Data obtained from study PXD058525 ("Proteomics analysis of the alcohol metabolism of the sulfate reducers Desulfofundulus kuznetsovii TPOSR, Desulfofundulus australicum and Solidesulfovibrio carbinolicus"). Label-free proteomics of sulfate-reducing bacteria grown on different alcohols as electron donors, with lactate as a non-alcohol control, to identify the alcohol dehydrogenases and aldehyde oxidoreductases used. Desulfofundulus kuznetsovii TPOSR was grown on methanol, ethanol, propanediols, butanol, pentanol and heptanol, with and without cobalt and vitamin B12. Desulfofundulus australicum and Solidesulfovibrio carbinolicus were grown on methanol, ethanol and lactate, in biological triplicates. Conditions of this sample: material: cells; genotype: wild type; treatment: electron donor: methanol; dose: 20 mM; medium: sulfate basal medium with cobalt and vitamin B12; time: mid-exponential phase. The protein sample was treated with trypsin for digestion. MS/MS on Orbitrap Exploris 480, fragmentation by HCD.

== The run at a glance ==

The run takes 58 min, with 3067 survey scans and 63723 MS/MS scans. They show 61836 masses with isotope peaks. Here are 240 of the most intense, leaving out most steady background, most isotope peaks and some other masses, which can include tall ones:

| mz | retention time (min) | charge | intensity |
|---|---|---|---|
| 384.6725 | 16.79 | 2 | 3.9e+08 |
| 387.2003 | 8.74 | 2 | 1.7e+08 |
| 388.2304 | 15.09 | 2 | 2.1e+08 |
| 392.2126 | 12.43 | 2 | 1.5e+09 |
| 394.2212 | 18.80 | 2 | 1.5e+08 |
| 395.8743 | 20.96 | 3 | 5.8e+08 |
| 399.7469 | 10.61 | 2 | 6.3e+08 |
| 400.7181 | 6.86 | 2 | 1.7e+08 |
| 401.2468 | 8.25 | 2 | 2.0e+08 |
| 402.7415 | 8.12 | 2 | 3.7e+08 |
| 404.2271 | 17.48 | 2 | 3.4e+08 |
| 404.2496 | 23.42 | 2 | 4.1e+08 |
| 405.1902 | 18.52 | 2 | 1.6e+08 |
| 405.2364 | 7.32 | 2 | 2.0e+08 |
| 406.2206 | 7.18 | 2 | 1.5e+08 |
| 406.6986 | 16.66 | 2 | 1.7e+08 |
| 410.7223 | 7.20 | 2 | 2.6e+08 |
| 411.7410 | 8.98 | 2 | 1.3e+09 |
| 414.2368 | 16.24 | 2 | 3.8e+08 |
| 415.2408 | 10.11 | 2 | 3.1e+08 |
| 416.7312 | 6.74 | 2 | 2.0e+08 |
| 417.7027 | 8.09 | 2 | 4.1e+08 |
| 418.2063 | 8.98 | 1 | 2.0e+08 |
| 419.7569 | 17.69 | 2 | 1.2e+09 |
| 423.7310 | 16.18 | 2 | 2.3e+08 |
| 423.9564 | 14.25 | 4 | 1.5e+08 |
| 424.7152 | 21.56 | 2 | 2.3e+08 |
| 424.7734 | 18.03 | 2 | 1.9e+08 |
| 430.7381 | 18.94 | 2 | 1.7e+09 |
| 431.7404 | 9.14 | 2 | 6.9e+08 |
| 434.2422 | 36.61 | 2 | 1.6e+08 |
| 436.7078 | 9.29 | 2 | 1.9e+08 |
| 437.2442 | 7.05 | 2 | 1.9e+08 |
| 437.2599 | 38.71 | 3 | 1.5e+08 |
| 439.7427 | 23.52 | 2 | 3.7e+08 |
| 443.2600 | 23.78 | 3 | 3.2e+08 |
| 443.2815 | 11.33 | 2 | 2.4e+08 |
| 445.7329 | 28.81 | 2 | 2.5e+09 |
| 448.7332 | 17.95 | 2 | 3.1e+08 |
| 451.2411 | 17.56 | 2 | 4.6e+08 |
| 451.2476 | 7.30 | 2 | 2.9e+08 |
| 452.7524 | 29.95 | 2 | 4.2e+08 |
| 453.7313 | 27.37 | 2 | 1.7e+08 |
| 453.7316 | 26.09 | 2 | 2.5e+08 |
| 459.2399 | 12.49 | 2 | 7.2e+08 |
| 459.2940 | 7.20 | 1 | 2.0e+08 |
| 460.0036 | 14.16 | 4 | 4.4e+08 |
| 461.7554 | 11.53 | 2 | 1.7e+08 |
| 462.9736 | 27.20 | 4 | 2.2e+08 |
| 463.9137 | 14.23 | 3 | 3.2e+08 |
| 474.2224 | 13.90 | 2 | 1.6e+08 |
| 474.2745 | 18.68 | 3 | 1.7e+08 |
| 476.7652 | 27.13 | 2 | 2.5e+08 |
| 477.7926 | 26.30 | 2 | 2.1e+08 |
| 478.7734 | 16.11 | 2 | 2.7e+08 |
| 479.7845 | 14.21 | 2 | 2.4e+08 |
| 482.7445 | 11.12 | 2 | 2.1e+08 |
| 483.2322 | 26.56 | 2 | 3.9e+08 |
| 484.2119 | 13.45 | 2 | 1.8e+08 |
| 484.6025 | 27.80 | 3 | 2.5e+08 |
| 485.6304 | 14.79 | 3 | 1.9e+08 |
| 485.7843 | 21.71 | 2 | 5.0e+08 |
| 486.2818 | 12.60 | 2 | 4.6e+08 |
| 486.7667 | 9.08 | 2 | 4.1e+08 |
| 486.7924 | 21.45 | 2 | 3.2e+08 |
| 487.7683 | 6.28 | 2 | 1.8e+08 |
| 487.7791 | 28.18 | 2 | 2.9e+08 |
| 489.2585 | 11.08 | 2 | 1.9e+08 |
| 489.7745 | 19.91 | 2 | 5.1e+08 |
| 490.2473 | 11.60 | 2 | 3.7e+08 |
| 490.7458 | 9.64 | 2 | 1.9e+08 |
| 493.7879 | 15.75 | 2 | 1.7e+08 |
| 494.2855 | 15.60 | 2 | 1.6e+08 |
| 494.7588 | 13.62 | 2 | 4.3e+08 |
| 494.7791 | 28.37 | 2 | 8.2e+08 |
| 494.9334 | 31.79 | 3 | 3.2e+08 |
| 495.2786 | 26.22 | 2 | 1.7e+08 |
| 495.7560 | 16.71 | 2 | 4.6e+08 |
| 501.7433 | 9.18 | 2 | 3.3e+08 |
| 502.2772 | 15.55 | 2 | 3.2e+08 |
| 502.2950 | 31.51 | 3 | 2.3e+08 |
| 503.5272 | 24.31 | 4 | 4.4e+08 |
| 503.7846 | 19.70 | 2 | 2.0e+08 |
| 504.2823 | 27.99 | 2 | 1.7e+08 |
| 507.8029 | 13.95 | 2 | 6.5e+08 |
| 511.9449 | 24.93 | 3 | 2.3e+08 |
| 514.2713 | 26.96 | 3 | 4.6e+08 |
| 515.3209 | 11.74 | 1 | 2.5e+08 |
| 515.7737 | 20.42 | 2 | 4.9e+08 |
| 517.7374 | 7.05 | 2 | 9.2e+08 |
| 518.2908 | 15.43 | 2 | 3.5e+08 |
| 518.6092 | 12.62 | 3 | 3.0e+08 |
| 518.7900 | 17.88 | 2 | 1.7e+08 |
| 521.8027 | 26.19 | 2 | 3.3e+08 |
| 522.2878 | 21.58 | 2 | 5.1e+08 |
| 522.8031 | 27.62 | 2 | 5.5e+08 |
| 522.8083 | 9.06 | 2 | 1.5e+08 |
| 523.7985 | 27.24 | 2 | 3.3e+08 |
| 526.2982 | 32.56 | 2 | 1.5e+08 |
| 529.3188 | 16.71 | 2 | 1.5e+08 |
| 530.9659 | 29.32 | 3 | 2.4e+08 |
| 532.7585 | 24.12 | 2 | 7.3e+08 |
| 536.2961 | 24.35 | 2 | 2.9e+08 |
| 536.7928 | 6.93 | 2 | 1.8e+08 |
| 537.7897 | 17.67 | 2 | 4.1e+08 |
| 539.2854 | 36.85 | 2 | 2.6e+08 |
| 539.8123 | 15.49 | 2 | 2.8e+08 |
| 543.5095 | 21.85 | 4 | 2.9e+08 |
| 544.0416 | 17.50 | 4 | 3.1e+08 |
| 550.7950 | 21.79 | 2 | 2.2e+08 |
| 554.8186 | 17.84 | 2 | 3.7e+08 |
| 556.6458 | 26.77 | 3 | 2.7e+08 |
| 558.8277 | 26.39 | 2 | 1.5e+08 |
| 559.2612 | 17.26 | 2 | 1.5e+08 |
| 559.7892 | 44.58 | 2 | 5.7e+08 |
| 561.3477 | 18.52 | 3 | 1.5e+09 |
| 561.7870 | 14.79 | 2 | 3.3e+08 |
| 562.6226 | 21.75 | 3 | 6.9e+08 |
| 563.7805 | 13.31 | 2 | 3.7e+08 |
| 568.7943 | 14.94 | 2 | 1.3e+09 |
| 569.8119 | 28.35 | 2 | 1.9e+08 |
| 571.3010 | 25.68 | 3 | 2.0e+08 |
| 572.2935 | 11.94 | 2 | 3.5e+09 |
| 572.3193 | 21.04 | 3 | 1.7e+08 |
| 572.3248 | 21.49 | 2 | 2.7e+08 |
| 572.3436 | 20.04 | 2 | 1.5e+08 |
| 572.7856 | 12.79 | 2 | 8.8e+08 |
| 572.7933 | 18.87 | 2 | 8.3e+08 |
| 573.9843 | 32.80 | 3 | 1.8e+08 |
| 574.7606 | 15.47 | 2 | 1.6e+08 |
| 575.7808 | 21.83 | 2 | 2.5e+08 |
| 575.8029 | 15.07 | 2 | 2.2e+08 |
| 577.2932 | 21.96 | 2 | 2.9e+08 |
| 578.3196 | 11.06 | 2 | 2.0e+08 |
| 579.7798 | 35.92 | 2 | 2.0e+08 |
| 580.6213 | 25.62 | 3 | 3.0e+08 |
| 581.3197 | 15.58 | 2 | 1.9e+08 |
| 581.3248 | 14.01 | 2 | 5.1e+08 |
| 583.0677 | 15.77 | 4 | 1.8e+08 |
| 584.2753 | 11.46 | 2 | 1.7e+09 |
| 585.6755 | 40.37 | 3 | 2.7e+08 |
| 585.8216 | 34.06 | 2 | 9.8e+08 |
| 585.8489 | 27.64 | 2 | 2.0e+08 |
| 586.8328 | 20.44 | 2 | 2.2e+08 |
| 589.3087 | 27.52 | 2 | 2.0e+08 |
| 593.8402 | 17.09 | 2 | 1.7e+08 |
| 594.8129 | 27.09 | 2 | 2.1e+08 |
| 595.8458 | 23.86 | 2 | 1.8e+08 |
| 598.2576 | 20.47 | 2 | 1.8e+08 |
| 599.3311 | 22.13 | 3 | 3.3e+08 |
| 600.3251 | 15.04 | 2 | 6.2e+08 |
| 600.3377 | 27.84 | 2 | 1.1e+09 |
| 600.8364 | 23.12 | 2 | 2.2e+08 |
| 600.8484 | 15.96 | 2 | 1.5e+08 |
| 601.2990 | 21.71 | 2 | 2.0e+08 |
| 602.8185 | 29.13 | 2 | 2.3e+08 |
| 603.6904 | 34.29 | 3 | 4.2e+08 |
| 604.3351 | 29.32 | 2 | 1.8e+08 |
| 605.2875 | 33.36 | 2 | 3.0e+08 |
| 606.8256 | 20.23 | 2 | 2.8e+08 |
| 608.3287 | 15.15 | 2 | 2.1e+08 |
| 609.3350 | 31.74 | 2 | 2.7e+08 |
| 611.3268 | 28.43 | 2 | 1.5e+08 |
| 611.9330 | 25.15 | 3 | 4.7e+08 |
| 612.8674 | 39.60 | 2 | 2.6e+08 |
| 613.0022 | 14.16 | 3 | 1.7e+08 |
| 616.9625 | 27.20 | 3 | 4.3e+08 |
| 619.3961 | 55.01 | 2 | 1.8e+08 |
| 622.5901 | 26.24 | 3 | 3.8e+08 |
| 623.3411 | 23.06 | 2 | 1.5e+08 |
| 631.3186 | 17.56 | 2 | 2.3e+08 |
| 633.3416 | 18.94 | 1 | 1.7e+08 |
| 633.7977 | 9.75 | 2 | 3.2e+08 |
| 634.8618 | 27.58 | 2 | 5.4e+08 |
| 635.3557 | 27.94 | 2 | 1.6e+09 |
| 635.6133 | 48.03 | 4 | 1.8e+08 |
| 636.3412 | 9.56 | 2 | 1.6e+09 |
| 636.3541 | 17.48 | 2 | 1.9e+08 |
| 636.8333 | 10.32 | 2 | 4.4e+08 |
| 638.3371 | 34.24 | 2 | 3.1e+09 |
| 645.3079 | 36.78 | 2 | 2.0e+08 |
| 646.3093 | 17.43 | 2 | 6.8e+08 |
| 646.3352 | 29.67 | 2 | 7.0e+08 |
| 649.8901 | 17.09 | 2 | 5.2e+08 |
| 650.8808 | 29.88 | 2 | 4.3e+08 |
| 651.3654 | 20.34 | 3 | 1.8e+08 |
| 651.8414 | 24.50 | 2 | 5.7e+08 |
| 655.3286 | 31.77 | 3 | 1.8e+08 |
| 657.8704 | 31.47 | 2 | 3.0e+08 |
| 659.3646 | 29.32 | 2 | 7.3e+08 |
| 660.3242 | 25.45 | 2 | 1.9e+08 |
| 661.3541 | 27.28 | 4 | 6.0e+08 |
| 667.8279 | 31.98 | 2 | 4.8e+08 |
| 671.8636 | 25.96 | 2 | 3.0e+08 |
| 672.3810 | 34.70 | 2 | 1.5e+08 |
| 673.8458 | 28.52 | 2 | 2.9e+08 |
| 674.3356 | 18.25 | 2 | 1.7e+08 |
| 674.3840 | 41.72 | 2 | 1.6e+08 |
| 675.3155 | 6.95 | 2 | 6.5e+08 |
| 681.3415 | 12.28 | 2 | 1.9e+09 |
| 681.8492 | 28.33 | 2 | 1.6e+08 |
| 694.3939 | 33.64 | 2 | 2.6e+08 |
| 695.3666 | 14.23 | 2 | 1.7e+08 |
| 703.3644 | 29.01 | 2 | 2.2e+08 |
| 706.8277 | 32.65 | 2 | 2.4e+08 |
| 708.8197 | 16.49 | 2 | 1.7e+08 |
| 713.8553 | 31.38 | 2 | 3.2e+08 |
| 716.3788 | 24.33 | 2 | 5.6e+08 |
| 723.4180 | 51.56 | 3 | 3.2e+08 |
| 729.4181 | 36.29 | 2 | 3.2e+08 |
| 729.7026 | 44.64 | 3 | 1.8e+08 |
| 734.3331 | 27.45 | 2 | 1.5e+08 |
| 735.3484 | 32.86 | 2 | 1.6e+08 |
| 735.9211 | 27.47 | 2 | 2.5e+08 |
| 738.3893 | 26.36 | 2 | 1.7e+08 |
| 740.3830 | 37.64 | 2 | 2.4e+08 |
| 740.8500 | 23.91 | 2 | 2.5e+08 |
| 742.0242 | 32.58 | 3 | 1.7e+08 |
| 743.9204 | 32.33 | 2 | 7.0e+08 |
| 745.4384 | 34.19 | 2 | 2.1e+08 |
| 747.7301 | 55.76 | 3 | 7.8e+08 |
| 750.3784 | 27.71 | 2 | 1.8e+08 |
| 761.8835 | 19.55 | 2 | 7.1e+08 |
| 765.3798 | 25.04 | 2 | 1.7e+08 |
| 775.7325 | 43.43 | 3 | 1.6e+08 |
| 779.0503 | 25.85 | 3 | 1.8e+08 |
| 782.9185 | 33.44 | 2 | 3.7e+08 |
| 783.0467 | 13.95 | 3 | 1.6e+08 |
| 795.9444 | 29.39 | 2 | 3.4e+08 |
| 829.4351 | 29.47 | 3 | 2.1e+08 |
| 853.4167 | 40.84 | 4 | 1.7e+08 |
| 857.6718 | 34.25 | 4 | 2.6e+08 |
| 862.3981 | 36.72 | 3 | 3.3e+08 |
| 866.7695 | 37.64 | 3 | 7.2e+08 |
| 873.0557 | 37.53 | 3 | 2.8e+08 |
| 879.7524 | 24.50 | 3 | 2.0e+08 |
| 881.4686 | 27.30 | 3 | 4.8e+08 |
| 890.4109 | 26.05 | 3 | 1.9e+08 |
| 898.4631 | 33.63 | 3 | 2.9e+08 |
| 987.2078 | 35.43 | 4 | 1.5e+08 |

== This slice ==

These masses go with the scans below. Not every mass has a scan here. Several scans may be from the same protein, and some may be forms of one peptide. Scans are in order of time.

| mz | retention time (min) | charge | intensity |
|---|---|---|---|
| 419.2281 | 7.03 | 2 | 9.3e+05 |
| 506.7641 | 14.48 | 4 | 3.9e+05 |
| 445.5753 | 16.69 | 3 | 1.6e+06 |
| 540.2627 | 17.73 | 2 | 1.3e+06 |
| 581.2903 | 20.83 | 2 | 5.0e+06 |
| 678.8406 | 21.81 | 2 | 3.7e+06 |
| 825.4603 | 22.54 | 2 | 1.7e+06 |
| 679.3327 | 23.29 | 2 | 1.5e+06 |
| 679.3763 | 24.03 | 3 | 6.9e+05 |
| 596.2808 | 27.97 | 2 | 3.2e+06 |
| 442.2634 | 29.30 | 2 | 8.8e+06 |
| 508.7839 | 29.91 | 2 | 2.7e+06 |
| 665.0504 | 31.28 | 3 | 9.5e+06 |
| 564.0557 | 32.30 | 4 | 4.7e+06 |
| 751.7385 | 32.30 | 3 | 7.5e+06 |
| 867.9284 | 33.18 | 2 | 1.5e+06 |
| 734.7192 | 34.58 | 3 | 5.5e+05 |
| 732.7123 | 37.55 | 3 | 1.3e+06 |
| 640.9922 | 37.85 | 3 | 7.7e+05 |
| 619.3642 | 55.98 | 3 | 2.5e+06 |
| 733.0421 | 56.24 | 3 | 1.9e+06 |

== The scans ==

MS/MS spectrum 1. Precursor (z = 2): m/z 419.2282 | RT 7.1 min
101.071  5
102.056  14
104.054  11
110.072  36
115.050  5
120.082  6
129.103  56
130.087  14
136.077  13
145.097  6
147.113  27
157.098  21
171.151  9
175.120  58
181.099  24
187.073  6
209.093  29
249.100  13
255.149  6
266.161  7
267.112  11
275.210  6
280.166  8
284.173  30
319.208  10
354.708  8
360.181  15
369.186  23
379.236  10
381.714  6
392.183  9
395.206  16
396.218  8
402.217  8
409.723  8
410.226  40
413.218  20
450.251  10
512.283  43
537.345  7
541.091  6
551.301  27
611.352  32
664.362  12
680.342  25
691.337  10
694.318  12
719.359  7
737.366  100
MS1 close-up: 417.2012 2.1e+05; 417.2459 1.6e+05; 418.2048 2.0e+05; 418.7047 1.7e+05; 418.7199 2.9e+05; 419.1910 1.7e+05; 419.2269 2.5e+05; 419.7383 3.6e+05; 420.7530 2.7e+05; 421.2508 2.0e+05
Peak assignments: 147.113 is y(1), 284.173 is y(2), 413.218 is y(3), 512.283 is y(4), 611.352 is y(5), 354.708 is y(6) 2+, 691.337 is b(6), 129.103 is y(1)-H2O, 130.087 is y(1)-NH3, 266.161 is y(2)-H2O, 395.206 is y(3)-H2O, 209.093 is b(2)-H2O, 102.056 is a(1), 410.226 is parent-H2O 2+, 110.072 is imm(H)
Proposed sequence: EPVVEHK, probability 98%
Protein: DUF3696 domain-containing protein (C3Y92_05975, A0A4P6HI39, Solidesulfovibrio carbinolicus)

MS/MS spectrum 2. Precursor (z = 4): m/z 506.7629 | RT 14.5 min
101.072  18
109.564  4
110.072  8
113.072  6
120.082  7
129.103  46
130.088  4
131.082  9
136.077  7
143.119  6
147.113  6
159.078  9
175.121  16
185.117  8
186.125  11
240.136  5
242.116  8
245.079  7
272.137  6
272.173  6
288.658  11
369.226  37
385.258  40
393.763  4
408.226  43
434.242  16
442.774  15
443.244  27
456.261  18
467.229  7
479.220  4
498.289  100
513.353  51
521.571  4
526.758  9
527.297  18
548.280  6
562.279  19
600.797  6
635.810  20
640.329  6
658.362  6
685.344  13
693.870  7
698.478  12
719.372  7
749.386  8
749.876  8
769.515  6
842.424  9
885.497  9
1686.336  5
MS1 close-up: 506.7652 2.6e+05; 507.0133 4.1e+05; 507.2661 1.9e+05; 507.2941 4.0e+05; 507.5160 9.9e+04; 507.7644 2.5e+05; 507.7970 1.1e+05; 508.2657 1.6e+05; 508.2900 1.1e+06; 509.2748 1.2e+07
Peak assignments: 175.121 is y(1), 272.173 is y(2), 369.226 is y(3), 185.117 is y(3) 2+, 456.261 is y(4), 527.297 is y(5), 159.078 is b(2), 526.758 is b(10) 2+, 562.279 is b(11) 2+, 635.810 is b(12) 2+, 242.116 is b(3)-H2O, 131.082 is a(2), 101.072 is imm(Q), 110.072 is imm(H), 120.082 is imm(F)
Proposed sequence: ASTAEKPETHAFVQASPPR, probability 99%
Protein: DUF3696 domain-containing protein (C3Y92_05975, A0A4P6HI39, Solidesulfovibrio carbinolicus)

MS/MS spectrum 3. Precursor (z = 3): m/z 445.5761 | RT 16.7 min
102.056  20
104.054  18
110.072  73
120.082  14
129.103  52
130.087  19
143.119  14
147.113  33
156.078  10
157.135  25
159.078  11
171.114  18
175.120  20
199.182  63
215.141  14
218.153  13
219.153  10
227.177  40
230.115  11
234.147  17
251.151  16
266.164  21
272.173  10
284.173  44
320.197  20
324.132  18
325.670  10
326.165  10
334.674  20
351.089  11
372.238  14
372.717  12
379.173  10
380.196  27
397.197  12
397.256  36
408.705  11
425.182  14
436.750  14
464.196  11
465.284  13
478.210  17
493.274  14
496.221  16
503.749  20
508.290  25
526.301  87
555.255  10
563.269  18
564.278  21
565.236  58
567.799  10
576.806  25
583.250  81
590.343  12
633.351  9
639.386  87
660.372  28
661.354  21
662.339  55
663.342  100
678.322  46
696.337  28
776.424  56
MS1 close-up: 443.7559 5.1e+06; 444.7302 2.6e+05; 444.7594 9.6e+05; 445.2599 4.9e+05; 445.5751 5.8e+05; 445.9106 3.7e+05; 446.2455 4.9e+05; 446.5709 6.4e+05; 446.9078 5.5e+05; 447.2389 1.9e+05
Peak assignments: 147.113 is y(1), 284.173 is y(2), 397.256 is y(3), 526.301 is y(4), 639.386 is y(5), 320.197 is y(5) 2+, 324.132 is b(3), 425.182 is b(4), 496.221 is b(5), 583.250 is b(6), 696.337 is b(7), 129.103 is y(1)-H2O, 130.087 is y(1)-NH3, 266.164 is y(2)-H2O, 508.290 is y(4)-H2O, 478.210 is b(5)-H2O, 565.236 is b(6)-H2O, 678.322 is b(7)-H2O, 159.078 is a(2), 555.255 is a(6), 199.182 is int. IL-CO, 227.177 is int. IL, 251.151 is int. LH, 380.196 is int. ELH, 102.056 is imm(E), 110.072 is imm(H)
Proposed sequence: GEHTASILELHK, probability 99%
Protein: DUF3696 domain-containing protein (C3Y92_05975, A0A4P6HI39, Solidesulfovibrio carbinolicus)

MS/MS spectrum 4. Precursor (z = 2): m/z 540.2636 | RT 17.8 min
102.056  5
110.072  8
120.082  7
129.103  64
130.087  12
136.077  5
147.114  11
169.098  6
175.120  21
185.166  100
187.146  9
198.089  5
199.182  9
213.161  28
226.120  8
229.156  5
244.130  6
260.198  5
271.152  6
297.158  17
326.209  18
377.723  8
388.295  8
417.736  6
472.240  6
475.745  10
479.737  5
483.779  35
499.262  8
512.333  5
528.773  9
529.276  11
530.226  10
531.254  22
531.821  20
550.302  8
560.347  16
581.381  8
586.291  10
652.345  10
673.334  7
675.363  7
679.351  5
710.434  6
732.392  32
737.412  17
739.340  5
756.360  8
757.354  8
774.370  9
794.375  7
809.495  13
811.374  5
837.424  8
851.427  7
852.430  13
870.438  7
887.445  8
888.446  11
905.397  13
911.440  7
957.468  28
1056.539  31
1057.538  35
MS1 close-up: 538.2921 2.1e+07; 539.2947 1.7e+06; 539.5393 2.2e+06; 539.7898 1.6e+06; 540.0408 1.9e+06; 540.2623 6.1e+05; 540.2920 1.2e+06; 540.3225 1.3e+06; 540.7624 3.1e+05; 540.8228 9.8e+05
Peak assignments: 175.120 is y(1), 550.302 is y(4), 794.375 is y(6), 475.745 is y(7) 2+, 530.226 is b(4), 905.397 is b(7), 102.056 is a(1), 531.254 is parent-H2O 2+, 120.082 is imm(F)
Proposed sequence: EREDLFDR, probability 90%
Protein: DUF3696 domain-containing protein (C3Y92_05975, A0A4P6HI39, Solidesulfovibrio carbinolicus)
Probably mixed in: NRVEVRPPL [z=2] - 229.156 is y(2), 271.152 is b(2), 326.209 is y(3), 499.262 is b(4), 581.381 is y(5), 809.495 is y(7)

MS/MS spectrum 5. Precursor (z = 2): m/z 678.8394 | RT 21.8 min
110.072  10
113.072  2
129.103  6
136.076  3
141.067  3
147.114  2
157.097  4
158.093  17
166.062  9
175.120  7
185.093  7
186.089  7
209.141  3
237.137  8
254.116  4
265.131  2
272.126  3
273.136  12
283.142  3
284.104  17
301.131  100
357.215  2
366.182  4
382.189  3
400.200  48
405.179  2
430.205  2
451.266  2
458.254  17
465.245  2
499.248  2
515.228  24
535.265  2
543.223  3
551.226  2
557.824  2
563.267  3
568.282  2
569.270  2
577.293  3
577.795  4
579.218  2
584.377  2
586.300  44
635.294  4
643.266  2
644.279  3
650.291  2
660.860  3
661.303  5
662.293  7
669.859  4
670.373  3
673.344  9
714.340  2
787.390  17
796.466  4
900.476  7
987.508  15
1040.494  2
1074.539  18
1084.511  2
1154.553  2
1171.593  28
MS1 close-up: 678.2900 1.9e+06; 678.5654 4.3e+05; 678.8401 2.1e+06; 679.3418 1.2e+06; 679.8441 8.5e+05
Peak assignments: 175.120 is y(1), 458.254 is y(3), 673.344 is y(5), 787.390 is y(6), 900.476 is y(7), 987.508 is y(8), 1074.539 is y(9), 1171.593 is y(10), 586.300 is y(10) 2+, 186.089 is b(2), 283.142 is b(3), 577.293 is y(10)-H2O 2+, 265.131 is b(3)-H2O, 158.093 is a(2), 254.116 is int. PSS-H2O, 272.126 is int. PSS, 577.795 is y(10)-H2O 2+ 13C
Proposed sequence: NAPSSLNSQPWR, probability 99%
Protein: Nitroreductase domain-containing protein (C3Y92_12475, A0A4P6HLW1, Solidesulfovibrio carbinolicus)

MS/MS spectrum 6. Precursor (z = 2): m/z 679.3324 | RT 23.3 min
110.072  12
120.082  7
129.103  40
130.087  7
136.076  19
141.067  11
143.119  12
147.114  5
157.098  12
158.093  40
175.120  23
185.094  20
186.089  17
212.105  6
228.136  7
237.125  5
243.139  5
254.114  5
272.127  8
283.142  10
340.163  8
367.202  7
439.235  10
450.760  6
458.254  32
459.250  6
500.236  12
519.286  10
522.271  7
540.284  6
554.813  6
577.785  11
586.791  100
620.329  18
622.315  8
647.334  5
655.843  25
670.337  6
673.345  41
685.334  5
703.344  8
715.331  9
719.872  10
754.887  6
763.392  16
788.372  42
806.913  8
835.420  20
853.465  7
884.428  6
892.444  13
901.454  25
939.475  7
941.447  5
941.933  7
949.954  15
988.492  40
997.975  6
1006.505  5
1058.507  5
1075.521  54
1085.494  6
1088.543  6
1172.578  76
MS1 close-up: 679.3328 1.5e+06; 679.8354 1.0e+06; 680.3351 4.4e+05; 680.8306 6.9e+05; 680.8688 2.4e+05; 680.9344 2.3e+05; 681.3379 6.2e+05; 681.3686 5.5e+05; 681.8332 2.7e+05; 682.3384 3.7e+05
Against scan 5, the neutral mass is about 0.99 Da heavier. The peaks in common include scan 5's b(2), b(3), y(1), y(3) and y(5). Moved by the same mass: scan 5's y(6) to 788.372, y(7) to 901.454, y(8) to 988.492, y(9) to 1075.521, y(10) to 1172.578.
Peak assignments: 175.120 is y(1), 458.254 is y(3), 673.345 is y(5), 788.372 is y(6), 901.454 is y(7), 988.492 is y(8), 1075.521 is y(9), 1172.578 is y(10), 586.791 is y(10) 2+, 622.315 is y(11) 2+, 186.089 is b(2), 283.142 is b(3), 884.428 is y(7)-NH3, 1058.507 is y(9)-NH3, 577.785 is y(10)-H2O 2+, 158.093 is a(2), 157.098 is int. PS-CO, 185.094 is int. PS, 254.114 is int. PSS-H2O, 272.127 is int. PSS, 500.236 is int. PSSLN(+0.98)
Proposed sequence: NAPSSLN(+0.98)SQPWR, probability 99%
Protein: Nitroreductase domain-containing protein (C3Y92_12475, A0A4P6HLW1, Solidesulfovibrio carbinolicus)

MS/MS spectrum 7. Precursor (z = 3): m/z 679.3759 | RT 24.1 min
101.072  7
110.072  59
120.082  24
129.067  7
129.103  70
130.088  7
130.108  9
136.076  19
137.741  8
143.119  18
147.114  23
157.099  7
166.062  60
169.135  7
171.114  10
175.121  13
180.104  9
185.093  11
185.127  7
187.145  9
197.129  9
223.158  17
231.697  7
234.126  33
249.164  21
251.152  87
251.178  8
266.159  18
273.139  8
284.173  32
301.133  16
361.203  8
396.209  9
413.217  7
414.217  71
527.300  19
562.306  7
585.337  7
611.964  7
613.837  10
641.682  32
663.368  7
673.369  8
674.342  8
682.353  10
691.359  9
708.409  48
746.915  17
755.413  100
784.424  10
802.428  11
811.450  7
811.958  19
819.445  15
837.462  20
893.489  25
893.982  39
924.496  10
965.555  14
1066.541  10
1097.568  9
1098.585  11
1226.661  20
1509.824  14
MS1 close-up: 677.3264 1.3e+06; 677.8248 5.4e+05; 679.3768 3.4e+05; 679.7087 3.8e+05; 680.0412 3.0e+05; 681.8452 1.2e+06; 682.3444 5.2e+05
Compared with scan 1, the neutral mass is about 1198.66 Da heavier. Recurring here: that scan's y(1), y(2) and y(3).
Peak assignments: 147.114 is y(1), 284.173 is y(2), 413.217 is y(3), 708.409 is y(6), 837.462 is y(7), 965.555 is y(8), 1226.661 is y(10), 613.837 is y(10) 2+, 663.368 is y(11) 2+, 1509.824 is y(13), 755.413 is y(13) 2+, 811.958 is y(14) 2+, 893.489 is y(15) 2+, 641.682 is y(16) 3+, 251.152 is b(2), 414.217 is b(3), 527.300 is b(4), 924.496 is b(8), 129.103 is y(1)-H2O, 130.088 is y(1)-NH3, 819.445 is y(7)-H2O, 396.209 is b(3)-H2O, 223.158 is a(2), 673.369 is parent-H2O 3+, 157.099 is int. PS-CO, 169.135 is int. PV-CO, 185.093 is int. PS, 197.129 is int. PV, 273.139 is int. HY-CO, 301.133 is int. HY, 562.306 is int. PVVEH, 110.072 is imm(H), 120.082 is imm(F), 136.076 is imm(Y), 130.108 is y(1)-H2O 13C
Proposed sequence: IHYIPSVNFKEPVVEHK, probability 99%
Protein: DUF3696 domain-containing protein (C3Y92_05975, A0A4P6HI39, Solidesulfovibrio carbinolicus)

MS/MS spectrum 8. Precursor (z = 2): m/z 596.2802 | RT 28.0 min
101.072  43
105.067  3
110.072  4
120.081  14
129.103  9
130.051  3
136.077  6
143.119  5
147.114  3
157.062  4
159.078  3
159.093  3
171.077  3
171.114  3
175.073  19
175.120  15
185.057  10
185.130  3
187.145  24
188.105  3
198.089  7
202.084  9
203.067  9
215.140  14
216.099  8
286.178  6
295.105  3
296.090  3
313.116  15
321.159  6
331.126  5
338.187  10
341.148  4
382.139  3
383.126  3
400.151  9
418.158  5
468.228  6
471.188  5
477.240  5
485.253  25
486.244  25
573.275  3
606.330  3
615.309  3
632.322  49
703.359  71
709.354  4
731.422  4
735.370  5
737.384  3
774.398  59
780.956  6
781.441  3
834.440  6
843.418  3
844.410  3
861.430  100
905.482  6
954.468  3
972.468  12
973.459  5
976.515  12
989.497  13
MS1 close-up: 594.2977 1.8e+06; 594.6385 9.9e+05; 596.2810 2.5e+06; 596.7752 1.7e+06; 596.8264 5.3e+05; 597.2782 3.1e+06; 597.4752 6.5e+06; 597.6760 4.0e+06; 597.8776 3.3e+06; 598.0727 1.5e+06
Peak assignments: 175.120 is y(1), 338.187 is y(2), 485.253 is y(3), 632.322 is y(4), 703.359 is y(5), 774.398 is y(6), 861.430 is y(7), 989.497 is y(8), 203.067 is b(2), 331.126 is b(3), 418.158 is b(4), 321.159 is y(2)-NH3, 468.228 is y(3)-NH3, 843.418 is y(7)-H2O, 844.410 is y(7)-NH3, 972.468 is y(8)-NH3, 486.244 is y(8)-H2O 2+, 185.057 is b(2)-H2O, 313.116 is b(3)-H2O, 400.151 is b(4)-H2O, 471.188 is b(5)-H2O, 175.073 is a(2), 159.078 is int. SA, 188.105 is int. SQ-CO, 198.089 is int. SQ-H2O, 216.099 is int. SQ, 101.072 is imm(Q), 120.081 is imm(F), 136.077 is imm(Y)
Proposed sequence: DSQSAAFFYR, probability 99%
Protein: Nitroreductase domain-containing protein (C3Y92_12475, A0A4P6HLW1, Solidesulfovibrio carbinolicus)

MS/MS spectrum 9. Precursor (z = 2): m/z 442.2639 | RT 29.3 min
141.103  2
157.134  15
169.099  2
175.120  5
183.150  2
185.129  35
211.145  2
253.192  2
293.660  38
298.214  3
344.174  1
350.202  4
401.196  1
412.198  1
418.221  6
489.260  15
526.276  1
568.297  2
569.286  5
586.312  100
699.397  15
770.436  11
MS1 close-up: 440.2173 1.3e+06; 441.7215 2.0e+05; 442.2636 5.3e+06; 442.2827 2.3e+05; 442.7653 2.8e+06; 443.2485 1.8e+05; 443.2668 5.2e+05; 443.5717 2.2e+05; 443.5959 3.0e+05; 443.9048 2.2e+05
Peak assignments: 175.120 is y(1), 418.221 is y(3), 489.260 is y(4), 586.312 is y(5), 293.660 is y(5) 2+, 699.397 is y(6), 350.202 is y(6) 2+, 770.436 is y(7), 185.129 is b(2), 298.214 is b(3), 344.174 is y(2)-NH3, 401.196 is y(3)-NH3, 569.286 is y(5)-NH3, 157.134 is a(2), 141.103 is int. PA-CO, 169.099 is int. PA, 183.150 is int. LP-CO, 211.145 is int. LP, 412.198 is int. PAGW
Proposed sequence: LALPAGWR, probability 99%
Protein: Nitroreductase domain-containing protein (C3Y92_12475, A0A4P6HLW1, Solidesulfovibrio carbinolicus)

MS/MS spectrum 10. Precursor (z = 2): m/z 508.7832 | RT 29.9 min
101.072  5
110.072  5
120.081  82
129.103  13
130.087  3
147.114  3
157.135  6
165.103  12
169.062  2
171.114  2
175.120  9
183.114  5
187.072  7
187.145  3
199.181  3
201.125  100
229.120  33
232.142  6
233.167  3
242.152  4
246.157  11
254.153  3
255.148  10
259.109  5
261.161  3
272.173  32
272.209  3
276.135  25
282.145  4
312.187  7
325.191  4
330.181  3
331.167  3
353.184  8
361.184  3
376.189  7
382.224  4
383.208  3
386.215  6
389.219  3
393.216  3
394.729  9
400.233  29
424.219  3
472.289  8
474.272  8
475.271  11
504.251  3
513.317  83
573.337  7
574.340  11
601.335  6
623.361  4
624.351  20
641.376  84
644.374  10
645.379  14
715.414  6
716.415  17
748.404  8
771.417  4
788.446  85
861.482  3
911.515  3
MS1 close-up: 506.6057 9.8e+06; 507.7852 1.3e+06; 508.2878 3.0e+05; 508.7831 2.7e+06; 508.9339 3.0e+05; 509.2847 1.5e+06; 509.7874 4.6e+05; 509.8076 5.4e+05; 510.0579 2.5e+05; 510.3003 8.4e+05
Peak assignments: 175.120 is y(1), 272.173 is y(2), 400.233 is y(3), 513.317 is y(4), 641.376 is y(5), 788.446 is y(6), 394.729 is y(6) 2+, 229.120 is b(2), 376.189 is b(3), 504.251 is b(4), 255.148 is y(2)-NH3, 382.224 is y(3)-H2O, 383.208 is y(3)-NH3, 624.351 is y(5)-NH3, 771.417 is y(6)-NH3, 386.215 is y(6)-NH3 2+, 201.125 is a(2), 233.167 is int. LF-CO, 242.152 is int. QI, 261.161 is int. LF, 276.135 is int. FQ, 389.219 is int. LFQ, 101.072 is imm(Q), 120.081 is imm(F)
Proposed sequence: DLFQIQPR, probability 99%
Protein: DUF3696 domain-containing protein (C3Y92_05975, A0A4P6HI39, Solidesulfovibrio carbinolicus)

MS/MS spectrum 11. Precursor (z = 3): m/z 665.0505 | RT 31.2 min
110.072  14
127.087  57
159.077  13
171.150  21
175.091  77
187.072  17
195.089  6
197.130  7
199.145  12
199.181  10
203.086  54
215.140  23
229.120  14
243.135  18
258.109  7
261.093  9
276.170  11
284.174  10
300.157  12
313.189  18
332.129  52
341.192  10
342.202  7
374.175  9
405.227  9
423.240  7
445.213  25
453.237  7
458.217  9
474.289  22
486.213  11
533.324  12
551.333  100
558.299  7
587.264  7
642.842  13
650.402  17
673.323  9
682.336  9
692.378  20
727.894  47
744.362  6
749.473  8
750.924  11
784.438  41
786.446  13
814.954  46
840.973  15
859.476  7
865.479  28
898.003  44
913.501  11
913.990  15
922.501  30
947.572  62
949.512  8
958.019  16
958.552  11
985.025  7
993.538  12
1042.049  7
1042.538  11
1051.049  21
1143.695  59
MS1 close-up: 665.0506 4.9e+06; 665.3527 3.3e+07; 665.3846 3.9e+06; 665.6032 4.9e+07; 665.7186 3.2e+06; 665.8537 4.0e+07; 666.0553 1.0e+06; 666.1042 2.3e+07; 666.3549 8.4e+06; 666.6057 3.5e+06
Peak assignments: 859.476 is y(7), 642.842 is y(11) 2+, 692.378 is y(12) 2+, 727.894 is y(13) 2+, 784.438 is y(14) 2+, 840.973 is y(15) 2+, 898.003 is y(16) 2+, 199.145 is b(2), 313.189 is b(3), 171.150 is a(2)
Proposed sequence: VVNLLAVGRPDEPVVYPR, probability 90%
Protein: Nitroreductase domain-containing protein (C3Y92_12475, A0A4P6HLW1, Solidesulfovibrio carbinolicus)
Probably mixed in: AMELLDAANTGAYGHPVPTVVPLGHK [z=4] - 203.086 is b(2), 284.174 is y(2), 332.129 is b(3), 445.213 is b(4), 551.333 is y(5), 558.299 is b(5), 650.402 is y(6), 673.323 is b(6), 744.362 is b(7), 749.473 is y(7), 947.572 is y(9), 1143.695 is y(11)

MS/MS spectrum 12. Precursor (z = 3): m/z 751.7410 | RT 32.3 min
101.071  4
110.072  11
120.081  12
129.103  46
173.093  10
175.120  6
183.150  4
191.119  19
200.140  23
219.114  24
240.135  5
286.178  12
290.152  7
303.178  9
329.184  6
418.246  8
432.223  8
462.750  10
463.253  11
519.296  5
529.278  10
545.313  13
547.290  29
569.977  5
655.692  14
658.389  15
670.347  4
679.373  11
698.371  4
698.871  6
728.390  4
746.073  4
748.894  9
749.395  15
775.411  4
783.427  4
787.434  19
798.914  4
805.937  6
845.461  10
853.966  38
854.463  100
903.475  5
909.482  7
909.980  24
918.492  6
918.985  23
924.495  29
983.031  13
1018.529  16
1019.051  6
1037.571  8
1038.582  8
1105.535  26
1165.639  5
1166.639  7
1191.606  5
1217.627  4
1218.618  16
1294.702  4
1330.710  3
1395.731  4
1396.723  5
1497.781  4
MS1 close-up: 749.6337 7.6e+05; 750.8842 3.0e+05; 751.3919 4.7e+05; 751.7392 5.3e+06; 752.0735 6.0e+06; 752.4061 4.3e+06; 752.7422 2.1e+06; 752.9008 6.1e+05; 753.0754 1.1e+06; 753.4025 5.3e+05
Peak assignments: 175.120 is y(1), 303.178 is y(3), 432.223 is y(4), 545.313 is y(5), 658.389 is y(6), 787.434 is y(7), 924.495 is y(8), 462.750 is y(8) 2+, 1037.571 is y(9), 519.296 is y(9) 2+, 1165.639 is y(10), 1395.731 is y(12), 698.371 is y(12) 2+, 748.894 is y(13) 2+, 853.966 is y(15) 2+, 918.492 is y(16) 2+, 219.114 is b(2), 290.152 is b(3), 418.246 is b(4), 547.290 is b(5), 909.482 is y(16)-H2O 2+, 909.980 is y(16)-NH3 2+, 529.278 is b(5)-H2O, 191.119 is a(2), 200.140 is int. AK, 329.184 is int. AKE, 670.347 is int. PLTTEQ, 101.071 is imm(Q), 110.072 is imm(H), 120.081 is imm(F), 463.253 is y(8) 2+ 13C, 698.871 is y(12) 2+ 13C, 749.395 is y(13) 2+ 13C, 1038.582 is y(9) 13C, 1166.639 is y(10) 13C, 1396.723 is y(12) 13C
Proposed sequence: AFAKEPLTTEQIHELLEAGR, probability 99%
Protein: Nitroreductase domain-containing protein (C3Y92_12475, A0A4P6HLW1, Solidesulfovibrio carbinolicus)

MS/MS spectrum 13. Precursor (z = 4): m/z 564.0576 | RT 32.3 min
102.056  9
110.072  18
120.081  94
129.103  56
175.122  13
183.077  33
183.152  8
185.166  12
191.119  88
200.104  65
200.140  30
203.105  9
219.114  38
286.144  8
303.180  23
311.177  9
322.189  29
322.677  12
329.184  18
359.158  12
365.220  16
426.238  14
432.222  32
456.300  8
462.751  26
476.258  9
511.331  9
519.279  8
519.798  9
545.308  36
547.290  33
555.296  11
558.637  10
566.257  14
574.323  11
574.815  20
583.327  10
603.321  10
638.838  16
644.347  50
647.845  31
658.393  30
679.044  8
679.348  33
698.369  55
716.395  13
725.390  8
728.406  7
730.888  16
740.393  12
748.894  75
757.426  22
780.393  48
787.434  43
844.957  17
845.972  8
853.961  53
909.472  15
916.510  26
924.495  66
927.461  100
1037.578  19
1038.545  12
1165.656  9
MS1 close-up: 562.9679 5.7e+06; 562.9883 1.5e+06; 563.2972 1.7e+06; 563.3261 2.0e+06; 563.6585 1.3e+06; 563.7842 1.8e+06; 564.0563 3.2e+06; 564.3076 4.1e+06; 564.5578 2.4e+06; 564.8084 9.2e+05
The same neutral mass as scan 12, at another charge and at about the same time. The peaks in common include that scan's y(6), y(7), y(8), y(8) 2+, y(9), y(12) 2+, y(13) 2+ and y(15) 2+.
Peak assignments: 175.122 is y(1), 303.180 is y(3), 432.222 is y(4), 545.308 is y(5), 658.393 is y(6), 787.434 is y(7), 924.495 is y(8), 462.751 is y(8) 2+, 1037.578 is y(9), 583.327 is y(10) 2+, 647.845 is y(11) 2+, 698.369 is y(12) 2+, 748.894 is y(13) 2+, 853.961 is y(15) 2+, 679.044 is y(18) 3+, 219.114 is b(2), 547.290 is b(5), 644.347 is b(6), 322.677 is b(6) 2+, 757.426 is b(7), 574.323 is y(10)-H2O 2+, 574.815 is y(10)-NH3 2+, 638.838 is y(11)-H2O 2+, 844.957 is y(15)-H2O 2+, 909.472 is y(16)-H2O 2+, 191.119 is a(2), 200.140 is int. AK, 203.105 is int. TT, 329.184 is int. AKE, 359.158 is int. TEQ, 426.238 is int. AKEP, 102.056 is imm(E), 110.072 is imm(H), 120.081 is imm(F)
Proposed sequence: AFAKEPLTTEQIHELLEAGR, probability 99%
Protein: Nitroreductase domain-containing protein (C3Y92_12475, A0A4P6HLW1, Solidesulfovibrio carbinolicus)
Probably mixed in: AQFTLEDFR [z=2] - 200.104 is b(2), 322.189 is y(2), 566.257 is y(4), 679.348 is y(5), 780.393 is y(6), 927.461 is y(7)

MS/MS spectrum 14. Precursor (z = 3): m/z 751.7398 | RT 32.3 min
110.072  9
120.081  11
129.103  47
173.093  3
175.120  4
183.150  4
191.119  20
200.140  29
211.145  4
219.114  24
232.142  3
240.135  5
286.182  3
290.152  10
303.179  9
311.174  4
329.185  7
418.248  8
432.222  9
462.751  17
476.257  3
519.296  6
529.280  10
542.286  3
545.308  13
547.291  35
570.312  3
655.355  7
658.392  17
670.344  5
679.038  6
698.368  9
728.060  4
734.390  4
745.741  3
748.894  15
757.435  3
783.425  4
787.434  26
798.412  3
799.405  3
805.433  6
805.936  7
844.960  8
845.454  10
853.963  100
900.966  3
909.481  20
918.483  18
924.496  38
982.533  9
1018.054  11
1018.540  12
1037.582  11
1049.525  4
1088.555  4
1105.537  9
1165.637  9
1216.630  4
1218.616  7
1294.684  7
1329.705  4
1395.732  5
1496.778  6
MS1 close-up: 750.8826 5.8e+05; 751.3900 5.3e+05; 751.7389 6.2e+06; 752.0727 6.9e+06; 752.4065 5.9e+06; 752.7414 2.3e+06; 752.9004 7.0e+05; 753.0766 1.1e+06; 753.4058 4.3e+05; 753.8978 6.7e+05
Same precursor as scan 12 and at about the same time. Recurring here: that scan's y(9), y(9) 2+, y(10), y(12), y(12) 2+, y(13) 2+, y(15) 2+ and y(16) 2+.
Peak assignments: 175.120 is y(1), 232.142 is y(2), 303.179 is y(3), 432.222 is y(4), 545.308 is y(5), 658.392 is y(6), 787.434 is y(7), 924.496 is y(8), 462.751 is y(8) 2+, 1037.582 is y(9), 519.296 is y(9) 2+, 1165.637 is y(10), 1294.684 is y(11), 1395.732 is y(12), 698.368 is y(12) 2+, 1496.778 is y(13), 748.894 is y(13) 2+, 805.433 is y(14) 2+, 853.963 is y(15) 2+, 918.483 is y(16) 2+, 982.533 is y(17) 2+, 655.355 is y(17) 3+, 1018.054 is y(18) 2+, 679.038 is y(18) 3+, 728.060 is y(19) 3+, 219.114 is b(2), 290.152 is b(3), 418.248 is b(4), 547.291 is b(5), 757.435 is b(7), 1216.630 is b(11), 1329.705 is b(12), 798.412 is b(14) 2+, 844.960 is y(15)-H2O 2+, 845.454 is y(15)-NH3 2+, 909.481 is y(16)-H2O 2+, 529.280 is b(5)-H2O, 191.119 is a(2), 745.741 is parent-H2O 3+, 183.150 is int. PL-CO, 200.140 is int. AK, 211.145 is int. PL, 311.174 is int. AKE-H2O, 329.185 is int. AKE, 542.286 is int. PLTTE, 670.344 is int. PLTTEQ, 110.072 is imm(H), 120.081 is imm(F), 805.936 is y(14) 2+ 13C
Proposed sequence: AFAKEPLTTEQIHELLEAGR, probability 99%
Protein: Nitroreductase domain-containing protein (C3Y92_12475, A0A4P6HLW1, Solidesulfovibrio carbinolicus)

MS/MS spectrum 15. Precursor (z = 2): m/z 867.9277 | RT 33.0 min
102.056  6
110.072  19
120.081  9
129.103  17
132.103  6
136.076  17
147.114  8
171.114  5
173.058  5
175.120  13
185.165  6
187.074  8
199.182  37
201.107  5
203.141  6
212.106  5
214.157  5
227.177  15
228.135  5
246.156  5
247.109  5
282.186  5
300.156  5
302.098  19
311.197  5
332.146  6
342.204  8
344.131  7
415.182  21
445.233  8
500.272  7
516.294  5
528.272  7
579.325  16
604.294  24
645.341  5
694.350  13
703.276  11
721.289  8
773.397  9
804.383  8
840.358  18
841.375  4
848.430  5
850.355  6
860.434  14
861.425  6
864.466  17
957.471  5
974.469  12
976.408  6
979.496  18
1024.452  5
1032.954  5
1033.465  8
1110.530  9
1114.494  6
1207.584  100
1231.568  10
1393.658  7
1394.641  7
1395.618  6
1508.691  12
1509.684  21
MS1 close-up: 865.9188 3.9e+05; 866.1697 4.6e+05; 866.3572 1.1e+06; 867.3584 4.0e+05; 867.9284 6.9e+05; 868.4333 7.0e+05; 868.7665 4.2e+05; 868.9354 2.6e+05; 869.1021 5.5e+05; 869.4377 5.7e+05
Peak assignments: 175.120 is y(1), 246.156 is y(2), 579.325 is y(5), 694.350 is y(6), 864.466 is y(8), 979.496 is y(9), 1110.530 is y(10), 1207.584 is y(11), 604.294 is y(11) 2+, 1393.658 is y(13), 1508.691 is y(14), 227.177 is b(2), 342.204 is b(3), 528.272 is b(5), 199.182 is a(2), 500.272 is a(5), 171.114 is int. GI, 173.058 is int. DG, 187.074 is int. GE, 300.156 is int. IDA, 302.098 is int. DGE, 344.131 is int. PMD, 415.182 is int. IDGE, 102.056 is imm(E), 136.076 is imm(Y), 1509.684 is y(14) 13C
Proposed sequence: IIDGEPMDGIDAYVAR, probability 99%
Protein: Nitroreductase domain-containing protein (C3Y92_12475, A0A4P6HLW1, Solidesulfovibrio carbinolicus)

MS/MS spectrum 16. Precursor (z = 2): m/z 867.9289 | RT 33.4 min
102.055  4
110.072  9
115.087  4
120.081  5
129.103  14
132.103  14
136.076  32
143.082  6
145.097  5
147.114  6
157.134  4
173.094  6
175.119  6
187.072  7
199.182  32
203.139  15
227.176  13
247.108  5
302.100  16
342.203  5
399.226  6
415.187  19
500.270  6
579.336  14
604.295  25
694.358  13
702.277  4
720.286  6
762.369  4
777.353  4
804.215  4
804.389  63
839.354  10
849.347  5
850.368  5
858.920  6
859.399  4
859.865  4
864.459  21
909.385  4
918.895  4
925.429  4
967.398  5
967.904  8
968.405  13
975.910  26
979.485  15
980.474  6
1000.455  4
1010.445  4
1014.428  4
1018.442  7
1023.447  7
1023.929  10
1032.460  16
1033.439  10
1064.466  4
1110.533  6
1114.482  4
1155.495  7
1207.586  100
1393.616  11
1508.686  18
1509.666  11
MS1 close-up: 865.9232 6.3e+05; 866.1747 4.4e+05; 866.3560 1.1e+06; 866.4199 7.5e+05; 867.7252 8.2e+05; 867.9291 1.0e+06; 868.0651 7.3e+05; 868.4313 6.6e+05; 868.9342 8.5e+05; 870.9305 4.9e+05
Same precursor as scan 15 and at about the same time. The peaks in common include that scan's y(5), y(6), y(8), y(9), y(10), y(11), y(11) 2+ and y(14).
Peak assignments: 175.119 is y(1), 579.336 is y(5), 694.358 is y(6), 864.459 is y(8), 979.485 is y(9), 1110.533 is y(10), 1207.586 is y(11), 604.295 is y(11) 2+, 1508.686 is y(14), 227.176 is b(2), 342.203 is b(3), 399.226 is b(4), 199.182 is a(2), 858.920 is parent-H2O 2+, 859.399 is parent-NH3 2+, 187.072 is int. GE, 302.100 is int. DGE, 415.187 is int. IDGE, 102.055 is imm(E), 136.076 is imm(Y)
Proposed sequence: IIDGEPMDGIDAYVAR, probability 99%
Protein: Nitroreductase domain-containing protein (C3Y92_12475, A0A4P6HLW1, Solidesulfovibrio carbinolicus)

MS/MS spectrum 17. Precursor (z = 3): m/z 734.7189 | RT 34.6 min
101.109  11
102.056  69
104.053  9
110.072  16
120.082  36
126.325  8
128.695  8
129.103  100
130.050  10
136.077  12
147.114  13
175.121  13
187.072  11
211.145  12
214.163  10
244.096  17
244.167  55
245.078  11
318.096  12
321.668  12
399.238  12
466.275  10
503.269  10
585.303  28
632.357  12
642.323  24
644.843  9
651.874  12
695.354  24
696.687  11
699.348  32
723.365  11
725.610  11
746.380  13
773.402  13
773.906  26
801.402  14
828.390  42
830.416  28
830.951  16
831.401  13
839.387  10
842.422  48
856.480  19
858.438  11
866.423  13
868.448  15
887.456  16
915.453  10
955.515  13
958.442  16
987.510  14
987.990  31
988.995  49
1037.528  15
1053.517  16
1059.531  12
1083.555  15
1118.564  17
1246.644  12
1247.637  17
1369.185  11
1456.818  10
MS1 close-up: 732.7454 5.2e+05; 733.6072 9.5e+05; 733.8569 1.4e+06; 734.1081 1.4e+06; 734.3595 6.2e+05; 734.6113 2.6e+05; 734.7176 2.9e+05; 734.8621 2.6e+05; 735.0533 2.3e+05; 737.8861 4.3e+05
Peak assignments: 175.121 is y(1), 466.275 is y(3), 695.354 is y(5), 842.422 is y(6), 955.515 is y(7), 1083.555 is y(8), 866.423 is y(14) 2+, 987.510 is y(16) 2+, 856.480 is b(8), 1118.564 is b(10), 1246.644 is b(11), 868.448 is b(15) 2+, 211.145 is b(2)-NH3, 101.109 is a(1), 102.056 is imm(E), 120.082 is imm(F), 136.077 is imm(Y), 1247.637 is b(11) 13C
Proposed sequence: KVLEGTIDFDQIFNDKYR with an M+1 precursor, probability 90%
Protein: DUF3696 domain-containing protein (C3Y92_05975, A0A4P6HI39, Solidesulfovibrio carbinolicus)

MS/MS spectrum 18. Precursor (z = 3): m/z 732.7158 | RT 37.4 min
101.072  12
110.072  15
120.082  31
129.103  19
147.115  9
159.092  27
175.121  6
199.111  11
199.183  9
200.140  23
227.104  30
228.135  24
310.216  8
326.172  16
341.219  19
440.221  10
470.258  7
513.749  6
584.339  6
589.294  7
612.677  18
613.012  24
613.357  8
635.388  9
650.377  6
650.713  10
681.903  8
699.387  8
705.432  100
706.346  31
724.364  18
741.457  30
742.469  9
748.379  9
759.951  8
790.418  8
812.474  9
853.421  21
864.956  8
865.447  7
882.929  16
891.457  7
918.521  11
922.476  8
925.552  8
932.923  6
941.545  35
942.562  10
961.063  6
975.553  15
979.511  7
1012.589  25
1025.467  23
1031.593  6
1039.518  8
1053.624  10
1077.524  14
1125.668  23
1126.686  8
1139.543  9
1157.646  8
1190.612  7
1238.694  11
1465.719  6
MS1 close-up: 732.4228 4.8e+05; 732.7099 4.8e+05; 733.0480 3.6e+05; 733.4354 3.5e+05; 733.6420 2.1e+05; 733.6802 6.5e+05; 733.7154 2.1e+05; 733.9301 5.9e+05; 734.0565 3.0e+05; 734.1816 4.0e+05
Peak assignments: 175.121 is y(1), 706.346 is y(7), 853.421 is y(8), 101.072 is imm(Q), 120.082 is imm(F), 159.092 is imm(W)
Proposed sequence: FKVVTDPADLAWFGTSQASR, probability 60%
Protein: Nitroreductase domain-containing protein (C3Y92_12475, A0A4P6HLW1, Solidesulfovibrio carbinolicus), if the peptide is right

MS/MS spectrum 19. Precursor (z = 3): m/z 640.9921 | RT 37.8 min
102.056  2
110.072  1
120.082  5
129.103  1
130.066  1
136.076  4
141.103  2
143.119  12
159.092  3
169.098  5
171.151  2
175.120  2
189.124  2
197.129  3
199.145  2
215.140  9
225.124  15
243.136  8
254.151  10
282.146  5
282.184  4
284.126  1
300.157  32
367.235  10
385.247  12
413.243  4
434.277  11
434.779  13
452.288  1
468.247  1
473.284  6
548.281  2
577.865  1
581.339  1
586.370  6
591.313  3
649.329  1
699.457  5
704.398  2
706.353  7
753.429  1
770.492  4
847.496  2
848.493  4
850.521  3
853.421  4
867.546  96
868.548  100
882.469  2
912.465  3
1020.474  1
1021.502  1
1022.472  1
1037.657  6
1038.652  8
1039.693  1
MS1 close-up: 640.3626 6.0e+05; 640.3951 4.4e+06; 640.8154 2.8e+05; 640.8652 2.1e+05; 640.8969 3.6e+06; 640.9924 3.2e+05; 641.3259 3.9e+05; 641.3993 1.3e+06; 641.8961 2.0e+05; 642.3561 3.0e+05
Peak assignments: 175.120 is y(1), 548.281 is y(5), 649.329 is y(6), 706.353 is y(7), 853.421 is y(8), 199.145 is b(2), 882.469 is b(9), 1022.472 is y(9)-NH3, 282.184 is b(3)-H2O, 171.151 is a(2), 120.082 is imm(F), 159.092 is imm(W)
Proposed sequence: VVTDPADLAWFGTSQASR, probability 90%
Protein: Nitroreductase domain-containing protein (C3Y92_12475, A0A4P6HLW1, Solidesulfovibrio carbinolicus)
Probably mixed in: ELGIPAIIGIQR [z=2] - 243.136 is b(2), 300.157 is b(3), 413.243 is b(4), 473.284 is y(4), 586.370 is y(5), 699.457 is y(6), 770.492 is y(7), 867.546 is y(8), 1037.657 is y(10)

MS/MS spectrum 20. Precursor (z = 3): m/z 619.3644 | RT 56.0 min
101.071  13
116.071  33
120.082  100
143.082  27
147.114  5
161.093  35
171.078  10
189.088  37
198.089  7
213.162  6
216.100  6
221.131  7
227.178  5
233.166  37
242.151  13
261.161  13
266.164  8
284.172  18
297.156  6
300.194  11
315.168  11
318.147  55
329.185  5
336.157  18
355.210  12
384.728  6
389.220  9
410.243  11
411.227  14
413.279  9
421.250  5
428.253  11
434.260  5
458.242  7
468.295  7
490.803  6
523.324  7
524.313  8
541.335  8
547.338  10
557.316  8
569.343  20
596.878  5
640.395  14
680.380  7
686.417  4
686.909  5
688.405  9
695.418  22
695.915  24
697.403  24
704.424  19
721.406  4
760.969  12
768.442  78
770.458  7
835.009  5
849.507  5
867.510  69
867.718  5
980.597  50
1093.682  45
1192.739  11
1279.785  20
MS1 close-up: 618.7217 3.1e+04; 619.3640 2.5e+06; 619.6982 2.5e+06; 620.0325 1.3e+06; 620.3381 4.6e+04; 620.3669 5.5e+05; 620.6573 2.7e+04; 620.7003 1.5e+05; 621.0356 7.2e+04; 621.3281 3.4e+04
Peak assignments: 147.114 is y(1), 284.172 is y(2), 355.210 is y(3), 468.295 is y(4), 569.343 is y(5), 697.403 is y(6), 768.442 is y(7), 384.728 is y(7) 2+, 867.510 is y(8), 434.260 is y(8) 2+, 980.597 is y(9), 490.803 is y(9) 2+, 1093.682 is y(10), 547.338 is y(10) 2+, 1192.739 is y(11), 596.878 is y(11) 2+, 1279.785 is y(12), 640.395 is y(12) 2+, 704.424 is y(13) 2+, 760.969 is y(14) 2+, 189.088 is b(2), 336.157 is b(3), 266.164 is y(2)-H2O, 680.380 is y(6)-NH3, 849.507 is y(8)-H2O, 695.418 is y(13)-H2O 2+, 695.915 is y(13)-NH3 2+, 171.078 is b(2)-H2O, 318.147 is b(3)-H2O, 161.093 is a(2), 198.089 is int. QS-H2O, 213.162 is int. VL, 216.100 is int. QS, 227.178 is int. LL, 233.166 is int. FI-CO, 242.151 is int. IQ, 261.161 is int. FI, 297.156 is int. QSV-H2O, 300.194 is int. SVL, 315.168 is int. QSV, 329.185 is int. IQS, 389.220 is int. FIQ, 413.279 is int. SVLL, 428.253 is int. IQSV, 101.071 is imm(Q), 120.082 is imm(F)
Proposed sequence: STFIQSVLLVAQTLAHK, probability 99%
Protein: DUF3696 domain-containing protein (C3Y92_05975, A0A4P6HI39, Solidesulfovibrio carbinolicus)

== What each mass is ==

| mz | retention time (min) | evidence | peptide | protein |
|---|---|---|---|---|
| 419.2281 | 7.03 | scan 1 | EPVVEHK | DUF3696 domain-containing protein (A0A4P6HI39) |
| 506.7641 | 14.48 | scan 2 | ASTAEKPETHAFVQASPPR | DUF3696 domain-containing protein (A0A4P6HI39) |
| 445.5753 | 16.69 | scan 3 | GEHTASILELHK | DUF3696 domain-containing protein (A0A4P6HI39) |
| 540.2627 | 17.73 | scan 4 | EREDLFDR | DUF3696 domain-containing protein (A0A4P6HI39) |
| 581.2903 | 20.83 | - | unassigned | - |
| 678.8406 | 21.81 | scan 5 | NAPSSLNSQPWR | Nitroreductase domain-containing protein (A0A4P6HLW1) |
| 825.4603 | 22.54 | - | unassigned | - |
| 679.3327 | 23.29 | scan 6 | NAPSSLN(+0.98)SQPWR | Nitroreductase domain-containing protein (A0A4P6HLW1) |
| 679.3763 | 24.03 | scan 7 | IHYIPSVNFKEPVVEHK | DUF3696 domain-containing protein (A0A4P6HI39) |
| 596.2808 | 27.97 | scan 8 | DSQSAAFFYR | Nitroreductase domain-containing protein (A0A4P6HLW1) |
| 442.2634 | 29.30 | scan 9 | LALPAGWR | Nitroreductase domain-containing protein (A0A4P6HLW1) |
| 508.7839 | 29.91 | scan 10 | DLFQIQPR | DUF3696 domain-containing protein (A0A4P6HI39) |
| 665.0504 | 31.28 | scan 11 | VVNLLAVGRPDEPVVYPR | Nitroreductase domain-containing protein (A0A4P6HLW1) |
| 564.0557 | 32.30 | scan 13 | AFAKEPLTTEQIHELLEAGR | Nitroreductase domain-containing protein (A0A4P6HLW1) |
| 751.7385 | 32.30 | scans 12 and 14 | AFAKEPLTTEQIHELLEAGR | Nitroreductase domain-containing protein (A0A4P6HLW1) |
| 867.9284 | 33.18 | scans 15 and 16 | IIDGEPMDGIDAYVAR | Nitroreductase domain-containing protein (A0A4P6HLW1) |
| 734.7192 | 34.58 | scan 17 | KVLEGTIDFDQIFNDKYR with an M+1 precursor | DUF3696 domain-containing protein (A0A4P6HI39) |
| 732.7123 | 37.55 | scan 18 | FKVVTDPADLAWFGTSQASR (uncertain) | Nitroreductase domain-containing protein (A0A4P6HLW1), if the peptide is right |
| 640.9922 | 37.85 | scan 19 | VVTDPADLAWFGTSQASR | Nitroreductase domain-containing protein (A0A4P6HLW1) |
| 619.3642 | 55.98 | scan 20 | STFIQSVLLVAQTLAHK | DUF3696 domain-containing protein (A0A4P6HI39) |
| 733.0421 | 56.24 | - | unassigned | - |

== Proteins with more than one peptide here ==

- Scans 1, 2, 3, 4, 7, 10, 17 and 20: 8 peptides of DUF3696 domain-containing protein (C3Y92_05975, A0A4P6HI39, Solidesulfovibrio carbinolicus). These scans cover residues 36-52, 139-146, 281-298, 336-343, 350-368, 414-425 and 429-445 of its 638 residues.
- Scans 5, 6, 8, 9, 11, 12, 13, 14, 15, 16 and 19: 7 peptides of Nitroreductase domain-containing protein (C3Y92_12475, A0A4P6HLW1, Solidesulfovibrio carbinolicus). These scans cover residues 15-46, 49-66, 90-99, 103-118 and 168-193 of its 204 residues. Scan 18 may belong here too.